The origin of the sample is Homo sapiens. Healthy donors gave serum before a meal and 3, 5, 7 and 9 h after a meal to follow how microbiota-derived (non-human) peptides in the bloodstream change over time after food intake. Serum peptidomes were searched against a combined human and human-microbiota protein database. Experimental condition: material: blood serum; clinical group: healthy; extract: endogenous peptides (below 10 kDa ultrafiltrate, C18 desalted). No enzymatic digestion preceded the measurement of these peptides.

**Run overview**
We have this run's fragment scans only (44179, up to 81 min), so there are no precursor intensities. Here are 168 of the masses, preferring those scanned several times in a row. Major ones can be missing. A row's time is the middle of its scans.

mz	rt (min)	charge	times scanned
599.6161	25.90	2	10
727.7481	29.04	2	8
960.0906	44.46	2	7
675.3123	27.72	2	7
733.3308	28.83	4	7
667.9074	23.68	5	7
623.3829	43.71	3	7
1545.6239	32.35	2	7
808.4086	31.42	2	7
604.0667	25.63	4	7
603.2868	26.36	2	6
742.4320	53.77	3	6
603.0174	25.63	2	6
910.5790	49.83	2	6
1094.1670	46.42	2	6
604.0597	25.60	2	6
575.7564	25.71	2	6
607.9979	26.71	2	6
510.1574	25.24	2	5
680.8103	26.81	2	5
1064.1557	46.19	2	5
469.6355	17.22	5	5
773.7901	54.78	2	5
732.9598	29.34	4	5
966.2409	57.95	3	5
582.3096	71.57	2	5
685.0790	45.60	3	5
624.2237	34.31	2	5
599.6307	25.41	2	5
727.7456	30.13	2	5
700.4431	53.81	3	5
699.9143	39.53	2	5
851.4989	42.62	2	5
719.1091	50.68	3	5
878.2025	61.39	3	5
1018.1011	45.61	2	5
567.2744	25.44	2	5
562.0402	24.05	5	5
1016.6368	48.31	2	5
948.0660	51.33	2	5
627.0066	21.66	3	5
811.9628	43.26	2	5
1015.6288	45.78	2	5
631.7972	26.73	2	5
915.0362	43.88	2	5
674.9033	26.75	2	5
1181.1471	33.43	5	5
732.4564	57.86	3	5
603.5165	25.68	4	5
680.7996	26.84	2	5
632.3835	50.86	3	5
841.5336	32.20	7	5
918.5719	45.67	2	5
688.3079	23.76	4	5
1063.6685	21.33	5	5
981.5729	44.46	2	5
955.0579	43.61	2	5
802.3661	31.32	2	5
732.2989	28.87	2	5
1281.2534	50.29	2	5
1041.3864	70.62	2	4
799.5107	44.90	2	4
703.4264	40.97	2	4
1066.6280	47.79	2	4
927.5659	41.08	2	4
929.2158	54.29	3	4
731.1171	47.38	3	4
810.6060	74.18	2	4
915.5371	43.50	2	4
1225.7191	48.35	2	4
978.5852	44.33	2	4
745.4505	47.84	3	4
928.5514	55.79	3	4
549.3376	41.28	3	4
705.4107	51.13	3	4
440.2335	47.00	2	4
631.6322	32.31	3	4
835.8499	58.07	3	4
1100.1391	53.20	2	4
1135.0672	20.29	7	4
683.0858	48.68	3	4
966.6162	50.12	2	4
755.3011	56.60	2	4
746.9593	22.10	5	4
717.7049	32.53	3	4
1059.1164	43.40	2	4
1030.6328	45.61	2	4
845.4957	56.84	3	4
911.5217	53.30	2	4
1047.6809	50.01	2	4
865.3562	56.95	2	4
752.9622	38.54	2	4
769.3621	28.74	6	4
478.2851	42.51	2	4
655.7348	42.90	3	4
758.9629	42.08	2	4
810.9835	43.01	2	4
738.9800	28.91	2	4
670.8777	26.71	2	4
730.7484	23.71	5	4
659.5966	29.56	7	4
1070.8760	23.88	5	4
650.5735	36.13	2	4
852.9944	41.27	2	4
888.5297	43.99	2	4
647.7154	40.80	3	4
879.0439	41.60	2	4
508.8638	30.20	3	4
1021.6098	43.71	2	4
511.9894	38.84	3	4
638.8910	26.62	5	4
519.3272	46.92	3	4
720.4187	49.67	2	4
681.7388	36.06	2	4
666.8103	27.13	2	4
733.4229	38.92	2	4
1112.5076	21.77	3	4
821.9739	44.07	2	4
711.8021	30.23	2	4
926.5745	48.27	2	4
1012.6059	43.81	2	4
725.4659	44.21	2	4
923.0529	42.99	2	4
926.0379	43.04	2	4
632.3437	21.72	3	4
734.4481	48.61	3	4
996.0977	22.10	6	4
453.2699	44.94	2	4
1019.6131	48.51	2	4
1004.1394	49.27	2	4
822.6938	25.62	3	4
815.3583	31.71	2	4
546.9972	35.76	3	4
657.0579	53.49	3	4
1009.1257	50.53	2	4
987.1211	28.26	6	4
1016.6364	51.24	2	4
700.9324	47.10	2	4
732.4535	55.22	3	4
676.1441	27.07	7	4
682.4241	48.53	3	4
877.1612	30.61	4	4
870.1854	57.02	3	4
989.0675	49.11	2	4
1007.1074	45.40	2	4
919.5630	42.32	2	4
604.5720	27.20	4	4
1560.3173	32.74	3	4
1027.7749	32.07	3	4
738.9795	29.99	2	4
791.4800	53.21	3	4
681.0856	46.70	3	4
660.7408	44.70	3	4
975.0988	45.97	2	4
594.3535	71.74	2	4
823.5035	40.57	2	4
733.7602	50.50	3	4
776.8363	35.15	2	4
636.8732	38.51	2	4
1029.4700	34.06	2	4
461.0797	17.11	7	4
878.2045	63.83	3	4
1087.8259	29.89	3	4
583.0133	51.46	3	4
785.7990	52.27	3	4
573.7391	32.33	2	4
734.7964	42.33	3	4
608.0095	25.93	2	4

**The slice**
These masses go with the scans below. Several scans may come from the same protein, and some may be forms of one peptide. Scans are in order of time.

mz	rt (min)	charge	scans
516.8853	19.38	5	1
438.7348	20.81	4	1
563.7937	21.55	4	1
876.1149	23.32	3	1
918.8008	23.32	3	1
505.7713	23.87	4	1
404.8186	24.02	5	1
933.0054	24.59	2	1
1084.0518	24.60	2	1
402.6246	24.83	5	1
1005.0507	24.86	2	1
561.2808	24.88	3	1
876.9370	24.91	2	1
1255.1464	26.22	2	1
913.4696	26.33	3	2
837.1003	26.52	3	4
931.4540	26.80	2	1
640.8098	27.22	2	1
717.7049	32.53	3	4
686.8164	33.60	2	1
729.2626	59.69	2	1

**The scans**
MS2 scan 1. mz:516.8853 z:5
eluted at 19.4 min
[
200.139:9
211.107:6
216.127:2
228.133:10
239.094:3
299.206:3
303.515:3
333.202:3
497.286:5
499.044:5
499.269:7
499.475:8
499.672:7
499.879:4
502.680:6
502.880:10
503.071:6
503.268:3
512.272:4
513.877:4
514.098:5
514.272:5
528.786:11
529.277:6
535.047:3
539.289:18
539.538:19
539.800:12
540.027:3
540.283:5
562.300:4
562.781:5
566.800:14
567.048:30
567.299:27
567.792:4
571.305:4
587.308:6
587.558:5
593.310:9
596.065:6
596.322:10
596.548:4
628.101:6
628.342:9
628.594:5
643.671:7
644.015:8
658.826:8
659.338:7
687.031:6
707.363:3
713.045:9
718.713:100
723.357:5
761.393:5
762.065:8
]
Assignment: AKVQPQARKKEMEMRQLQRGPA (90%)
Protein: Carboxypeptidase N catalytic chain (CPN1, P15169)
Labelled peaks: b2 (200.14) | b3 (299.21) | y9(2+) (528.79) | y10(2+) (593.31) | y16(3+) (643.67) | y11(2+) (658.83) | y18(3+) (718.71) | y12(2+) (723.36) | y19(3+) (761.39)

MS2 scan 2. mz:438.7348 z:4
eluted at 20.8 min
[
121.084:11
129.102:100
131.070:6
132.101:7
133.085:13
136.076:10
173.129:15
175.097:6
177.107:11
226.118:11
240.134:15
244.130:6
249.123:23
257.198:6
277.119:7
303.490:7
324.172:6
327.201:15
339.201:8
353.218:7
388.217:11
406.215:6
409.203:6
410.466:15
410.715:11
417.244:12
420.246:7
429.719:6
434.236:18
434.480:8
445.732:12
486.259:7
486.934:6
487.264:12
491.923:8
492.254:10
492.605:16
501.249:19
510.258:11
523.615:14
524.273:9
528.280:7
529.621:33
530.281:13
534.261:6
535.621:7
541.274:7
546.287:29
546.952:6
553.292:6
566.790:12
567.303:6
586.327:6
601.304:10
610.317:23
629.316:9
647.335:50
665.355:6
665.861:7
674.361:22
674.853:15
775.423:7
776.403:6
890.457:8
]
Assignment: FEKKSLEDKTEREL (99%)
Protein: Prothrombin (F2, P00734)
Labelled peaks: y1 (132.10) | int DK (244.13) | a2 (249.12) | int KK (257.20) | b2 (277.12) | y5(2+) (324.17) | y6(2+) (388.22) | y3 (417.24) | precursor-18(4+) (434.24) | precursor-17(4+) (434.48) | y7(2+) (445.73) | y12(3+) (492.61) | y8-18(2+) (501.25) | y8(2+) (510.26) | y4-18 (528.28) | y13(3+) (535.62) | y4 (546.29) | b9(2+) (553.29) | y9(2+) (566.79) | y10-18(2+) (601.30) | y10(2+) (610.32) | y5-18 (629.32) | y5 (647.34) | y11-18(2+) (665.36) | y11-18(2+)+i (665.86) | y11(2+) (674.36) | y6 (775.42) | y7 (890.46)

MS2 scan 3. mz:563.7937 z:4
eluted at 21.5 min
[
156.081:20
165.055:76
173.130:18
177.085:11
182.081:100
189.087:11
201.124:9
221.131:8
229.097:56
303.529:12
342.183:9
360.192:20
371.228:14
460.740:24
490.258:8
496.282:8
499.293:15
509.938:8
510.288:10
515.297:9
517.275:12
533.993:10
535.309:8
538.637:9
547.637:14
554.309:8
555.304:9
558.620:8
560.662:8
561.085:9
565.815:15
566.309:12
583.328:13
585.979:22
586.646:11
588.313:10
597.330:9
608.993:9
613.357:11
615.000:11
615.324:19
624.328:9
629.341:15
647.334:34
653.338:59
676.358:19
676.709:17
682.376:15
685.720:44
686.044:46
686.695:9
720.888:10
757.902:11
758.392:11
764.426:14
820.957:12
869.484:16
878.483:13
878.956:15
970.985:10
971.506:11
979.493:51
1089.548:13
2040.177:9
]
Assignment: GQTKRNLAKGKEESLDSDLY (90%)
Protein: Platelet basic protein (PPBP, P02775)
Labelled peaks: y1 (182.08) | b9(2+) (499.29) | b14(3+) (509.94) | b15(3+) (547.64) | b5-17 (554.31) | b16(3+) (585.98) | b17(3+) (615.00) | b18(3+) (653.34) | b13(2+) (720.89) | b14(2+) (764.43) | b15(2+) (820.96) | b8 (869.48) | b16(2+) (878.48) | b18-17(2+) (970.99) | b18(2+) (979.49) | y19-17(2+) (1089.55)

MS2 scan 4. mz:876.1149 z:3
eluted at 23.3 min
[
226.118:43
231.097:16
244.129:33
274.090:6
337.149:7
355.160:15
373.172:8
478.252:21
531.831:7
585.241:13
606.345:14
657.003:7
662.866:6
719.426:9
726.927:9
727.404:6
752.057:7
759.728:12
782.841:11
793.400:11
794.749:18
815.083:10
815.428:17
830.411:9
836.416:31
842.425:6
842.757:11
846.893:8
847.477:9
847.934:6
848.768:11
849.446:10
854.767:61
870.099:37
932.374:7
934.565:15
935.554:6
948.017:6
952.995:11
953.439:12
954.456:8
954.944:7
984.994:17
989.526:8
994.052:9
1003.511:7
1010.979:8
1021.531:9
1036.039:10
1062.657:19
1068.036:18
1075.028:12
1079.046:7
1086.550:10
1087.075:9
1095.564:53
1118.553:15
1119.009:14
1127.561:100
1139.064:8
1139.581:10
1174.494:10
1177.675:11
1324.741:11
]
Assignment: (ac)-SDKPDM(ox)AEIEKFDKSKLKKTET (98%)
Protein: Thymosin beta-4 (TMSB4X, P62328)
Labelled peaks: y2-18 (231.10) | b3-18 (355.16) | b3 (373.17) | y4 (478.25) | y9(2+) (531.83) | b5 (585.24) | y5 (606.35) | y11(2+) (662.87) | y6 (719.43) | y12(2+) (726.93) | y19(3+) (752.06) | b13(2+) (782.84) | b14(2+) (846.89) | precursor-18(3+) (870.10) | b8 (932.37) | y8 (934.57) | y16(2+) (948.02) | b16(2+) (954.46) | b17(2+) (1010.98) | y17(2+) (1021.53) | y9 (1062.66) | b18(2+) (1075.03) | y18(2+) (1079.05) | b10 (1174.49) | y10 (1177.68) | y11 (1324.74)

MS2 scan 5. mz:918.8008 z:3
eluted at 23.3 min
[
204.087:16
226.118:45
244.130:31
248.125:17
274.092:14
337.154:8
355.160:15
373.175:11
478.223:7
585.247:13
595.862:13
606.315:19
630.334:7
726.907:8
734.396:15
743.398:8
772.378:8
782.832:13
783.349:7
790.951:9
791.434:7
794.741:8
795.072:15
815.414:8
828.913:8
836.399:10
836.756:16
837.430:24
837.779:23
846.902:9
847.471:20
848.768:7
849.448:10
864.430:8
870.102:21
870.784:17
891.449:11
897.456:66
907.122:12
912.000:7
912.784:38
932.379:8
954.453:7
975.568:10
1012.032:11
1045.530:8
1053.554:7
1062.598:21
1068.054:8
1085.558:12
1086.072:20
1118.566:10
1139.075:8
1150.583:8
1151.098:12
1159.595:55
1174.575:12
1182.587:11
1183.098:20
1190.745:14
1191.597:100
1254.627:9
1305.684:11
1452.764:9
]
Compared with scan 4, the neutral mass is about 128.06 Da heavier. The peaks in common include that scan's b3, b5, b8, b13(2+), b14(2+) and b16(2+). Moved by the same mass, divided by the ion's charge: that scan's b18(2+) to 1139.08 (b19(2+) here), y4 to 606.32 (y5 here), y5 to 734.40 (y6 here), y9(2+) to 595.86 (y10(2+) here), y11(2+) to 726.91 (y12(2+) here).
Assignment: (ac)-SDKPDM(ox)AEIEKFDKSKLKKTETQ (95%)
Protein: Thymosin beta-4 (TMSB4X, P62328)
Labelled peaks: y2 (248.13) | b3-18 (355.16) | b3 (373.18) | y4 (478.22) | b5 (585.25) | y10(2+) (595.86) | y5 (606.32) | y12(2+) (726.91) | y6 (734.40) | b13(2+) (782.83) | y13(2+) (790.95) | y20(3+) (794.74) | y20(3+)+i (795.07) | b14(2+) (846.90) | y15(2+) (912.00) | precursor-18(3+) (912.78) | b8 (932.38) | b16(2+) (954.45) | y8 (975.57) | y9 (1062.60) | y18(2+) (1085.56) | b19(2+) (1139.08) | y20-18(2+) (1182.59) | y20-17(2+) (1183.10) | y20(2+) (1191.60)

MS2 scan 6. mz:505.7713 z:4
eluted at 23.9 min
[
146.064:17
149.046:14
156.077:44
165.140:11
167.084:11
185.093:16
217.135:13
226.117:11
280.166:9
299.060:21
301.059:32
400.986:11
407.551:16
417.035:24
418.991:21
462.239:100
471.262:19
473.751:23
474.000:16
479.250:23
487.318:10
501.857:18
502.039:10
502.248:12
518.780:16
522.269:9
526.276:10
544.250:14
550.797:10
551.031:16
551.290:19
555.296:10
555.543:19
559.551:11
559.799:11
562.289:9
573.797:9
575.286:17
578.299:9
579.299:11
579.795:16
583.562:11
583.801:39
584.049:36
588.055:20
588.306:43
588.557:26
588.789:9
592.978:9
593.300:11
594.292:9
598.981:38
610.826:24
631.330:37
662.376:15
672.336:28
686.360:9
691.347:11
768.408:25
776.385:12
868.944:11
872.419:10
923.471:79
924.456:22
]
Assignment: KPPFSDKPSIPAGRSLGEH (90%)
Protein: Lymphocyte cytosolic protein 2 (LCP2, Q13094)
Labelled peaks: y1 (156.08) | int PAG (226.12) | y12(3+) (407.55) | y9(2+) (462.24) | y18(4+) (473.75) | y18(4+)+i (474.00) | y10(2+) (518.78) | int PFSDK (575.29) | y17(3+) (598.98) | y12(2+) (610.83) | y18(3+) (631.33) | b6 (672.34) | y9 (923.47)

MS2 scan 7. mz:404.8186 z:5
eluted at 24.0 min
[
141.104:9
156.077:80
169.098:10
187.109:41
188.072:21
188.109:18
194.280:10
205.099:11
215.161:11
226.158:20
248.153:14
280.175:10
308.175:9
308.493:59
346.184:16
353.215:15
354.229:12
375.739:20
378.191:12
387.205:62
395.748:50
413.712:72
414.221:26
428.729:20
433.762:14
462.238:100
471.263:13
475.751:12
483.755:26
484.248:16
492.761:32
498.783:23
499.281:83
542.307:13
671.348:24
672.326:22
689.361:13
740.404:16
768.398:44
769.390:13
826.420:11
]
The same neutral mass as scan 6, in a different charge state and at about the same time. The peaks in common include that scan's b6, y1 and y9(2+).
Assignment: KPPFSDKPSIPAGRSLGEH (90%)
Protein: Lymphocyte cytosolic protein 2 (LCP2, Q13094)
Labelled peaks: int PA-28 (141.10) | y1 (156.08) | int PA (169.10) | b2 (226.16) | y9(3+) (308.49) | y10(3+) (346.18) | y7(2+) (378.19) | y8(2+) (413.71) | y9(2+) (462.24) | b9-18(2+) (483.76) | b9-17(2+) (484.25) | b9(2+) (492.76) | b6 (672.33) | y8 (826.42)

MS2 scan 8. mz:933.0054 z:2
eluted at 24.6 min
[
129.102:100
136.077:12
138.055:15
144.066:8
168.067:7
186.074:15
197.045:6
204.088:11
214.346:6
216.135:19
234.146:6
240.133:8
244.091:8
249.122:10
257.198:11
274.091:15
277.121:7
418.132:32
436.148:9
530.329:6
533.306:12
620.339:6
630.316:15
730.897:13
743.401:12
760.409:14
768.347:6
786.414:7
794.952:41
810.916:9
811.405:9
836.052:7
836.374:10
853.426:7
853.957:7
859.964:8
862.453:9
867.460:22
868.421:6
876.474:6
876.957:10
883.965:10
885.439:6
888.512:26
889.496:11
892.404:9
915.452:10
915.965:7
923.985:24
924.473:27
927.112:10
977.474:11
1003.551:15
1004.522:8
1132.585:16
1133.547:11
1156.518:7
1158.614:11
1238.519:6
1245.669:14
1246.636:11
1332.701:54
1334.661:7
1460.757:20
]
Compared with scan 2, the neutral mass is about 113.09 Da heavier. Shared peaks include scan 2's b2. Moved by the same mass, divided by the ion's charge: that scan's y3 to 530.33 (y4 here), y5 to 760.41 (y6 here), y6 to 888.51 (y7 here), y7 to 1003.55 (y8 here), y11(2+) to 730.90 (y12(2+) here).
Assignment: FEKKSLEDKTERELL (99%)
Protein: Prothrombin (F2, P00734)
Labelled peaks: a2 (249.12) | b2 (277.12) | y4 (530.33) | b4 (533.31) | b5 (620.34) | y12(2+) (730.90) | y6-17 (743.40) | y6 (760.41) | y13(2+) (794.95) | b13(2+) (810.92) | b7 (862.45) | b14(2+) (867.46) | y7 (888.51) | precursor-18(2+) (923.99) | precursor-17(2+) (924.47) | y8 (1003.55) | y9 (1132.59) | y10 (1245.67) | y11 (1332.70)

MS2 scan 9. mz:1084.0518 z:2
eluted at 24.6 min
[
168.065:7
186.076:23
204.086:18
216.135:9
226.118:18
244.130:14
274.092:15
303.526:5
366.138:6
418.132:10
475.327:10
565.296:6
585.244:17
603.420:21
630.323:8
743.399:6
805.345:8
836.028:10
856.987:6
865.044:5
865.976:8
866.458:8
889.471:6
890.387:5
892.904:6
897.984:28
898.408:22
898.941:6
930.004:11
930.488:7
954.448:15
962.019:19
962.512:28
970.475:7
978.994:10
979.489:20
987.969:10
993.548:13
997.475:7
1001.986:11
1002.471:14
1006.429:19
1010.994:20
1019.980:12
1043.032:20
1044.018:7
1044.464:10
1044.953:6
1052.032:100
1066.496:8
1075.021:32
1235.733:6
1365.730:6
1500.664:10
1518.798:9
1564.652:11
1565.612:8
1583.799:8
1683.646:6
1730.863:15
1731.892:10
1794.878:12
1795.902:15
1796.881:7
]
Compared with scan 4, the neutral mass is about 459.23 Da lighter. Shared peaks include that scan's b5, b16(2+) and b17(2+). Shifted by that mass: scan 4's y8 to 475.33 (y4 here), y9 to 603.42 (y5 here).
Assignment: (ac)-SDKPDM(ox)AEIEKFDKSKLK (90%)
Protein: Thymosin beta-4 (TMSB4X, P62328)
Labelled peaks: y4 (475.33) | b5 (585.24) | y5 (603.42) | y15-64(2+) (865.98) | y15-17(2+) (889.47) | y15(2+) (897.98) | b16(2+) (954.45) | y16(2+) (962.02) | y16(2+)+i (962.51) | b17-18(2+) (1001.99) | b17-17(2+) (1002.47) | b17(2+) (1010.99) | y10 (1235.73)

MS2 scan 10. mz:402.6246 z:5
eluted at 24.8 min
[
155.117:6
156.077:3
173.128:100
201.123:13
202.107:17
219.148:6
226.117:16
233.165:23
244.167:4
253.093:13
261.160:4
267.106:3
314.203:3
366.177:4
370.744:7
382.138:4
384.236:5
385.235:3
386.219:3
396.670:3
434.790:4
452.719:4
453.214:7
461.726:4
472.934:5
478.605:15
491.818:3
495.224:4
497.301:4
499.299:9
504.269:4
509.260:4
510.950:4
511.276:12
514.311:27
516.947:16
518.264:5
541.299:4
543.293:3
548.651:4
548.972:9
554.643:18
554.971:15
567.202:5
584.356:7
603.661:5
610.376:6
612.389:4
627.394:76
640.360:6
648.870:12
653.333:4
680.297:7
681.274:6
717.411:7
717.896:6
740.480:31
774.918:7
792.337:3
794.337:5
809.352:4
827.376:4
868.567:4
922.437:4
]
Assignment: TVFLDHENANKILNRPK (99%)
Protein: Coagulation factor IX (F9, P00740)
Labelled peaks: a2 (173.13) | b2 (201.12) | int FL-28 (233.17) | y2 (244.17) | int DH (253.09) | int FL (261.16) | y5(2+) (314.20) | int LDH (366.18) | y6(2+) (370.74) | int DHE (382.14) | int LNR (384.24) | y7(2+) (434.79) | y12(3+) (478.61) | y8(2+) (491.82) | int LDHE (495.22) | y4 (514.31) | y13(3+) (516.95) | y14(3+) (554.64) | y10(2+) (584.36) | y15(3+) (603.66) | y5-17 (610.38) | y5 (627.39) | y11-17(2+) (640.36) | y11(2+) (648.87) | y12(2+) (717.41) | y6 (740.48) | y13(2+) (774.92) | y7 (868.57)

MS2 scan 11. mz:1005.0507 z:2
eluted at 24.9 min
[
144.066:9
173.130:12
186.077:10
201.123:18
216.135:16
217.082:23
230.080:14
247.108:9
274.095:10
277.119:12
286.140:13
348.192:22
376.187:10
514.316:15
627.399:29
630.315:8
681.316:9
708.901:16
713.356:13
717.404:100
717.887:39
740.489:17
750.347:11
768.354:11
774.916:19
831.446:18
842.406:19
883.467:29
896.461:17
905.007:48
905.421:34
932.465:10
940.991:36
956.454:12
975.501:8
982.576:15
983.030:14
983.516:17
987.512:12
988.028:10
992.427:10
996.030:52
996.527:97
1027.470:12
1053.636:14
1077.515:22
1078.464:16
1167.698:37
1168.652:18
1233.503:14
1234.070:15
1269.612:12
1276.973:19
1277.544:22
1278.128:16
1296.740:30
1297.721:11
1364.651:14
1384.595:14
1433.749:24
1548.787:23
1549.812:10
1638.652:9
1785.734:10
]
Same neutral mass as scan 10, at another charge and at about the same time. Recurring here: that scan's b2, y4, y5, y6, y12(2+) and y13(2+).
Assignment: TVFLDHENANKILNRPK (99%)
Protein: Coagulation factor IX (F9, P00740)
Labelled peaks: a2 (173.13) | b2 (201.12) | b3 (348.19) | int FLD (376.19) | y4 (514.32) | y5 (627.40) | y12-17(2+) (708.90) | b6 (713.36) | y12(2+) (717.40) | y6 (740.49) | y13(2+) (774.92) | y14(2+) (831.45) | b7 (842.41) | b15(2+) (883.47) | y15-17(2+) (896.46) | y15(2+) (905.01) | b8 (956.45) | precursor-18(2+) (996.03) | precursor-17(2+) (996.53) | b9 (1027.47) | y9 (1053.64) | y10 (1167.70) | b11 (1269.61) | y11 (1296.74)

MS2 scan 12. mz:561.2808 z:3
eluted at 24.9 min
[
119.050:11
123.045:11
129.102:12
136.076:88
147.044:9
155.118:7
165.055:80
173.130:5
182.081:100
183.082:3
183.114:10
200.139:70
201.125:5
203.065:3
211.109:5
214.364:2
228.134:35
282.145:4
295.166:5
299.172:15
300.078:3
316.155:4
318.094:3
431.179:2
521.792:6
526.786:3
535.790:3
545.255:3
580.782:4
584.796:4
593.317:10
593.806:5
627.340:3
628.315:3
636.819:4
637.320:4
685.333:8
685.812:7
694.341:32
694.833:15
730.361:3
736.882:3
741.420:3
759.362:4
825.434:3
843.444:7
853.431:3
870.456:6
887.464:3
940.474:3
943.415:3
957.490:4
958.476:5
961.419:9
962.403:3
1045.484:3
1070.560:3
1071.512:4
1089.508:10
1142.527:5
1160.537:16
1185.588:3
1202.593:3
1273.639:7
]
Compared with scan 3, the neutral mass is about 570.33 Da lighter. The peaks in common include that scan's y1. Shifted by that mass, divided by the ion's charge: that scan's b15(2+) to 535.79 (b10(2+) here), b16(2+) to 593.32 (b11(2+) here), b18(2+) to 694.34 (b13(2+) here).
Assignment: NLAKGKEESLDSDLY (99%)
Protein: Platelet basic protein (PPBP, P02775)
Labelled peaks: immonium Y (136.08) | y1 (182.08) | y1+i (183.08) | a2 (200.14) | int DS (203.07) | b2-17 (211.11) | b2 (228.13) | b3-17 (282.15) | y2 (295.17) | b3 (299.17) | int DSD (318.09) | b10-18(2+) (526.79) | b10(2+) (535.79) | b11-17(2+) (584.80) | b11(2+) (593.32) | b12-17(2+) (628.32) | b12(2+) (636.82) | b12(2+)+i (637.32) | b13-18(2+) (685.33) | b13-17(2+) (685.81) | b13(2+) (694.34) | b7 (741.42) | b8-17 (853.43) | b8 (870.46) | b9-17 (940.47) | b9 (957.49) | b11 (1185.59)

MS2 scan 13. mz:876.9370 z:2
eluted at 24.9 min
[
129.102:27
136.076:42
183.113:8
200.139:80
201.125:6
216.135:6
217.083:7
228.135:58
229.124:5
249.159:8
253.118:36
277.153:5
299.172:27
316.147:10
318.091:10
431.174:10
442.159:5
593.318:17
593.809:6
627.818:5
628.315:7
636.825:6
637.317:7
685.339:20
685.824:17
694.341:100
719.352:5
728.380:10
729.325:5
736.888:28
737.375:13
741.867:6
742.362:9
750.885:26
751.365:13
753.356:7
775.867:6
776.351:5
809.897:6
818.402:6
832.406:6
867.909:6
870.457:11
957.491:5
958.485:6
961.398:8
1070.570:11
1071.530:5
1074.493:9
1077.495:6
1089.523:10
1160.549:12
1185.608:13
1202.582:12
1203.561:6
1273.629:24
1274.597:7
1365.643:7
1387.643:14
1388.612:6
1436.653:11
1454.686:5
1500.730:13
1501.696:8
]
Against scan 12, the neutral mass is about 71.04 Da heavier. The peaks in common include that scan's b2, b3, b8, b9, b11, b11(2+), b12(2+) and b13(2+). Shifted by that mass: scan 12's y1 to 253.12 (y2 here).
Assignment: NLAKGKEESLDSDLYA (99%)
Protein: Platelet basic protein (PPBP, P02775)
Labelled peaks: immonium Y (136.08) | int SL-18 (183.11) | a2 (200.14) | int SL (201.13) | int ES (217.08) | b2 (228.14) | int LY-28 (249.16) | y2 (253.12) | int LY (277.15) | b3 (299.17) | int SLD (316.15) | int DSD (318.09) | int LDSD (431.17) | b11(2+) (593.32) | b12-18(2+) (627.82) | b12-17(2+) (628.32) | b12(2+) (636.83) | b13-18(2+) (685.34) | b13-17(2+) (685.82) | b13(2+) (694.34) | y13-17(2+) (719.35) | b14-18(2+) (741.87) | b14-17(2+) (742.36) | b14(2+) (750.89) | b15(2+) (832.41) | b8 (870.46) | b9 (957.49) | b10 (1070.57) | b11 (1185.61) | b13 (1387.64) | y13 (1454.69) | b14 (1500.73)

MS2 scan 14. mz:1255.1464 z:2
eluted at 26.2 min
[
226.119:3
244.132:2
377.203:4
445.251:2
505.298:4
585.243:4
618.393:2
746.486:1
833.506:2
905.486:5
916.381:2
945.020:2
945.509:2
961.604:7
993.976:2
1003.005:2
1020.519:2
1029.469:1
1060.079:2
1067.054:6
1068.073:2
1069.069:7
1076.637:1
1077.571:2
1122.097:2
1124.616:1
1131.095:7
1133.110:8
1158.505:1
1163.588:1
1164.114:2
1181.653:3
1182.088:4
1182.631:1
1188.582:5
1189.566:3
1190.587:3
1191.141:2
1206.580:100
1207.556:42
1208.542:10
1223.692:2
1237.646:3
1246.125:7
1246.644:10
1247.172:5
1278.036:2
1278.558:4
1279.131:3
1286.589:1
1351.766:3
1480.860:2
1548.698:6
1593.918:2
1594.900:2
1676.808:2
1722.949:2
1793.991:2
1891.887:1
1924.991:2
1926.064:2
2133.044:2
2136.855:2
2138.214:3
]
Relative to scan 9, this peptide measures about 342.19 Da heavier. Recurring here: that scan's b5. Moved by the same mass, divided by the ion's charge: scan 9's y15(2+) to 1069.07 (y18(2+) here), y16(2+) to 1133.11 (y19(2+) here).
Assignment: (ac)-SDKPDMAEIEKFDKSKLKKTE (99%)
Protein: Thymosin beta-4 (TMSB4X, P62328)
Labelled peaks: y3 (377.20) | y4 (505.30) | b5 (585.24) | y5 (618.39) | y6 (746.49) | y7 (833.51) | b8 (916.38) | y8 (961.60) | b17(2+) (1003.01) | y17(2+) (1020.52) | b9 (1029.47) | y18-18(2+) (1060.08) | b18(2+) (1067.05) | y18(2+) (1069.07) | y9 (1076.64) | b19-18(2+) (1122.10) | y19-17(2+) (1124.62) | b19(2+) (1131.10) | y19(2+) (1133.11) | b10 (1158.51) | y10 (1223.69) | precursor-18(2+) (1246.13) | precursor-17(2+) (1246.64) | b11 (1286.59) | y12 (1480.86) | b13 (1548.70) | y13 (1593.92) | b14 (1676.81) | y14 (1722.95) | y15 (1793.99) | b16 (1891.89)

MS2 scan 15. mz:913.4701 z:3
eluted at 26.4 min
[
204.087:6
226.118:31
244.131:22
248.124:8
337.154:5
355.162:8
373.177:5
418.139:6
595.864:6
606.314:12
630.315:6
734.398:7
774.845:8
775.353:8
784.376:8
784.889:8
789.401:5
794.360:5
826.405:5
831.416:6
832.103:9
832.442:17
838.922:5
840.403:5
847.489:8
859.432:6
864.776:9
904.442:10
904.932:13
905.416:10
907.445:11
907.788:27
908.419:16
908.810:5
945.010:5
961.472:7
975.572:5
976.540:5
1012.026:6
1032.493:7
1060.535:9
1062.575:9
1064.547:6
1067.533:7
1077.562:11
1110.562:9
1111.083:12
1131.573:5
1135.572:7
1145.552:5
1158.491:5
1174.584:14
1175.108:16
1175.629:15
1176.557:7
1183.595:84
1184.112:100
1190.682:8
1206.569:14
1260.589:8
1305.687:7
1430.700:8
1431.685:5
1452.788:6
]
Compared with scan 5, this peptide measures about 15.99 Da lighter. Shared peaks include that scan's b3, y2, y5, y6, y8 and y10(2+). Moved by the same mass, divided by the ion's charge: that scan's b13(2+) to 774.85, y18(2+) to 1077.56, y20(2+) to 1183.60.
Assignment: (ac)-SDKPDMAEIEKFDKSKLKKTETQ (98%)
Protein: Thymosin beta-4 (TMSB4X, P62328)
Labelled peaks: y2 (248.12) | b3-18 (355.16) | b3 (373.18) | y10(2+) (595.86) | y5 (606.31) | y6 (734.40) | b13(2+) (774.85) | b13(2+)+i (775.35) | y21(3+) (832.10) | y21(3+)+i (832.44) | y7 (847.49) | precursor-17(3+) (907.79) | y8 (975.57) | y16(2+) (976.54) | y18(2+) (1077.56) | b10 (1158.49) | y20-17(2+) (1175.11) | y20(2+) (1183.60) | y12 (1452.79)

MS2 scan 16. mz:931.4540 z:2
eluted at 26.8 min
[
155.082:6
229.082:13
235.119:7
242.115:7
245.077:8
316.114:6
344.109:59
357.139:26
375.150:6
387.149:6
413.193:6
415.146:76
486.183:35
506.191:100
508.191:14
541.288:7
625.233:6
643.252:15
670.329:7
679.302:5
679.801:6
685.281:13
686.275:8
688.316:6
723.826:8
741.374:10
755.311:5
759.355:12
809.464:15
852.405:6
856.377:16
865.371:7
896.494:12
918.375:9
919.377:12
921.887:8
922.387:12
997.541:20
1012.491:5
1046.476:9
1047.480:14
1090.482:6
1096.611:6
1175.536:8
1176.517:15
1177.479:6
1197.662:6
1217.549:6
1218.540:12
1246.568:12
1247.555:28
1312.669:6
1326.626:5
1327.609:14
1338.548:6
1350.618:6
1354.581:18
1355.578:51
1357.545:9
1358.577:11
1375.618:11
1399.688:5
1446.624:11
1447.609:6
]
Assignment: GGFNSSDTVTSPQRAGPLA (90%)
Protein: Proto-oncogene tyrosine-protein kinase Src (SRC, P12931)
Labelled peaks: y8 (809.46) | b9 (865.37) | y9 (896.49) | y10 (997.54) | y11 (1096.61) | y12 (1197.66) | y13 (1312.67)

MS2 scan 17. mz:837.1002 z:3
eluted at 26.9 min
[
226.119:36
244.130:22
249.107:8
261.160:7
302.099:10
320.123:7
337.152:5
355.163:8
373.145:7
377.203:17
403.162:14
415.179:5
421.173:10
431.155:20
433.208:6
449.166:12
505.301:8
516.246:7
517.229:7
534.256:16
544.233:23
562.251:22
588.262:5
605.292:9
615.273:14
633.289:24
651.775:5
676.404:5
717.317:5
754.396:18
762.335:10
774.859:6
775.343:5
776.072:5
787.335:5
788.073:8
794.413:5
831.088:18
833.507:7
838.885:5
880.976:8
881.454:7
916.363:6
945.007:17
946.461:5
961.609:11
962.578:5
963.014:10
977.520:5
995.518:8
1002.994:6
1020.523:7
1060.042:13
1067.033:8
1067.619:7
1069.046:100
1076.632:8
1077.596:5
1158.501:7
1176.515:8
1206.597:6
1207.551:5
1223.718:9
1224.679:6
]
Same neutral mass as scan 14, in a different charge state. The peaks in common include scan 14's y3, y4, y7, y8, y9, y10, y17(2+) and y18(2+).
Assignment: (ac)-SDKPDMAEIEKFDKSKLKKTE (99%)
Protein: Thymosin beta-4 (TMSB4X, P62328)
Labelled peaks: y2 (249.11) | b3-18 (355.16) | y3 (377.20) | y4 (505.30) | y11(2+) (676.40) | b13(2+) (774.86) | b7 (787.34) | precursor-18(3+) (831.09) | y7 (833.51) | b14(2+) (838.89) | b8 (916.36) | b16(2+) (946.46) | y8 (961.61) | y16(2+) (963.01) | b17(2+) (1002.99) | y17(2+) (1020.52) | y18-18(2+) (1060.04) | b18(2+) (1067.03) | y18(2+) (1069.05) | y9 (1076.63) | b10 (1158.50) | y10 (1223.72)

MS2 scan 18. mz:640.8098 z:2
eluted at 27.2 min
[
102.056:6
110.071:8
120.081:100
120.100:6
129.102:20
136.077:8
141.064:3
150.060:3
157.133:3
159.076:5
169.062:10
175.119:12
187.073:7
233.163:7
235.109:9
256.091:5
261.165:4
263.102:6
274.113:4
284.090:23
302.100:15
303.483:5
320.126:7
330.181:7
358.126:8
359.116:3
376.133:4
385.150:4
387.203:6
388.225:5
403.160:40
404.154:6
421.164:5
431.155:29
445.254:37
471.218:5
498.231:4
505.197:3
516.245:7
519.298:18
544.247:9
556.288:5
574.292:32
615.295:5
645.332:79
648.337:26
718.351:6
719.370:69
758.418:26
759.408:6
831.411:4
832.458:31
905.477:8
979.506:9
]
Assignment: GEDFAIVASDTR (60%); alternatively GEDFIAVASDTR (25%)
Protein: Proteasome subunit beta type-1 (PSMB1, P20618), if the peptide is right
Labelled peaks, taking the likeliest candidate: immonium E (102.06) | immonium F (120.08) | a2 (159.08) | b2-18 (169.06) | y1 (175.12) | b2 (187.07) | b3-18 (284.09) | b3 (302.10) | b4-18 (431.16) | y6 (648.34) | y8 (832.46)

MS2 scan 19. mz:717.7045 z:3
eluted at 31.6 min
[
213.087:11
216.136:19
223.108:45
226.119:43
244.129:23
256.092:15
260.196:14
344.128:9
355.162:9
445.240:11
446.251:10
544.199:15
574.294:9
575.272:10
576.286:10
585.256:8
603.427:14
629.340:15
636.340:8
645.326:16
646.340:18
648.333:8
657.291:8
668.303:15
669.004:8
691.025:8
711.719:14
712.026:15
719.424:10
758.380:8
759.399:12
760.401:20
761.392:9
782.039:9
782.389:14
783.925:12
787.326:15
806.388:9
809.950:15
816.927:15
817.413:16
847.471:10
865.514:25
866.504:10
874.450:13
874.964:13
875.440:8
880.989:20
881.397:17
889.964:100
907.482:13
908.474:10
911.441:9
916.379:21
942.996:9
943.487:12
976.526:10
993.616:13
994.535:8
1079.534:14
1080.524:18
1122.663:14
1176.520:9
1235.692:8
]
Relative to scan 14, this peptide measures about 358.19 Da lighter. The peaks in common include scan 14's b5 and b8. Shifted by that mass, divided by the ion's charge: that scan's y8 to 603.43 (y5 here), y10 to 865.51 (y7 here), y12 to 1122.66 (y9 here), y18(2+) to 889.96 (y15(2+) here).
Assignment: (ac)-SDKPDMAEIEKFDKSKLK (99%)
Protein: Thymosin beta-4 (TMSB4X, P62328)
Labelled peaks: y2 (260.20) | int PDM (344.13) | b3-18 (355.16) | b5 (585.26) | y5 (603.43) | int PDMAEI (657.29) | precursor-17(3+) (712.03) | y13(2+) (783.93) | b7 (787.33) | y7 (865.51) | y15(2+) (889.96) | b8 (916.38) | y8 (993.62) | y9 (1122.66)

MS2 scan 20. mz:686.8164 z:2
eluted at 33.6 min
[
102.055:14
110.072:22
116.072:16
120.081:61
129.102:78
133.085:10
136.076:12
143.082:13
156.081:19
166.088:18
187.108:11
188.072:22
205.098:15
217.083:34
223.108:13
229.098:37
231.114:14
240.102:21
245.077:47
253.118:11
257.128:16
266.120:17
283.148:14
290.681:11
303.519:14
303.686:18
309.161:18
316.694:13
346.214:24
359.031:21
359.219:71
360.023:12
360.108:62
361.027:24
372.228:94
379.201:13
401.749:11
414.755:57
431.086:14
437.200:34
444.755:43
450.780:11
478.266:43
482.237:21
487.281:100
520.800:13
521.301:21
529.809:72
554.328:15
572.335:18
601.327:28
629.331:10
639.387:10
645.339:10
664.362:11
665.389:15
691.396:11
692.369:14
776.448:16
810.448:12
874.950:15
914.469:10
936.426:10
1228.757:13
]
Assignment: DEDVSYKVPSSF (99%)
Protein: Cas scaffolding protein family member 4 (CASS4, Q9NQ75)
Labelled peaks: immonium E (102.06) | immonium F (120.08) | immonium Y (136.08) | y1 (166.09) | a2 (217.08) | b2 (245.08) | y2 (253.12) | b3 (360.11) | y4 (437.20) | y6 (664.36) | y8 (914.47) | b8 (936.43)

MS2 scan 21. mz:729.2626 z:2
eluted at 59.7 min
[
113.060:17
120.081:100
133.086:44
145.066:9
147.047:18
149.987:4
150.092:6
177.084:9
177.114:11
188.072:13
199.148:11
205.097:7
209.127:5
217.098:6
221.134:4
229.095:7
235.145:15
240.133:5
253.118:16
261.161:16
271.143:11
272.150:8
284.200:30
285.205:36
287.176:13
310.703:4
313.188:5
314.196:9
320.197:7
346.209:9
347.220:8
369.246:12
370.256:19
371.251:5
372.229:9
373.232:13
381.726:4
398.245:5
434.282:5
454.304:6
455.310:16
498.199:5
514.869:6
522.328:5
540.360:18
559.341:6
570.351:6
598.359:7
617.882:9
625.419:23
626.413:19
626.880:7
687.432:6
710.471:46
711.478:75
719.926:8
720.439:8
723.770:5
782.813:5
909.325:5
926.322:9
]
Assignment: no confident match

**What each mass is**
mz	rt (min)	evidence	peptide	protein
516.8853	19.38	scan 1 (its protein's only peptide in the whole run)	AKVQPQARKKEMEMRQLQRGPA	CPN1 (rests on one peptide)
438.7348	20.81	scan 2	FEKKSLEDKTEREL	F2
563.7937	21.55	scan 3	GQTKRNLAKGKEESLDSDLY	PPBP
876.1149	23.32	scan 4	(ac)-SDKPDM(ox)AEIEKFDKSKLKKTET	TMSB4X
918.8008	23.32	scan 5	(ac)-SDKPDM(ox)AEIEKFDKSKLKKTETQ	TMSB4X
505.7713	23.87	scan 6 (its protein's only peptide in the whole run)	KPPFSDKPSIPAGRSLGEH	LCP2 (rests on one peptide)
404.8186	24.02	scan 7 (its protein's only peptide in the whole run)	KPPFSDKPSIPAGRSLGEH	LCP2 (rests on one peptide)
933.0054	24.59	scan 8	FEKKSLEDKTERELL	F2
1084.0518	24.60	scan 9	(ac)-SDKPDM(ox)AEIEKFDKSKLK	TMSB4X
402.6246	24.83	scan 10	TVFLDHENANKILNRPK	F9
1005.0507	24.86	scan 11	TVFLDHENANKILNRPK	F9
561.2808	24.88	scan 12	NLAKGKEESLDSDLY	PPBP
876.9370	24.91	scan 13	NLAKGKEESLDSDLYA	PPBP
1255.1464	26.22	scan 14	(ac)-SDKPDMAEIEKFDKSKLKKTE	TMSB4X
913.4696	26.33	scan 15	(ac)-SDKPDMAEIEKFDKSKLKKTETQ	TMSB4X
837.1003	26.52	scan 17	(ac)-SDKPDMAEIEKFDKSKLKKTE	TMSB4X
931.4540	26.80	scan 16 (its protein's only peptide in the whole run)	GGFNSSDTVTSPQRAGPLA	SRC (rests on one peptide)
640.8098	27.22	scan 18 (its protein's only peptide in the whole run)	GEDFAIVASDTR (uncertain)	PSMB1, if the peptide is right (rests on one peptide)
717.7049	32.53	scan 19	(ac)-SDKPDMAEIEKFDKSKLK	TMSB4X
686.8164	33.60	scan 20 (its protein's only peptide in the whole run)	DEDVSYKVPSSF	CASS4 (rests on one peptide)
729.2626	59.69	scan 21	unlabelled	-

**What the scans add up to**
- Scans 2 and 8: 2 peptides of Prothrombin (F2, P00734). These scans cover residues 342-356 of its 622 residues.
- Scans 3, 12 and 13: 3 peptides of Platelet basic protein (PPBP, P02775). These scans cover residues 39-59 of its 128 residues.
- Scans 4, 5, 9, 14, 15, 17 and 19: 4 peptides of Thymosin beta-4 (TMSB4X, P62328). These scans cover residues 2-24 of its 44 residues.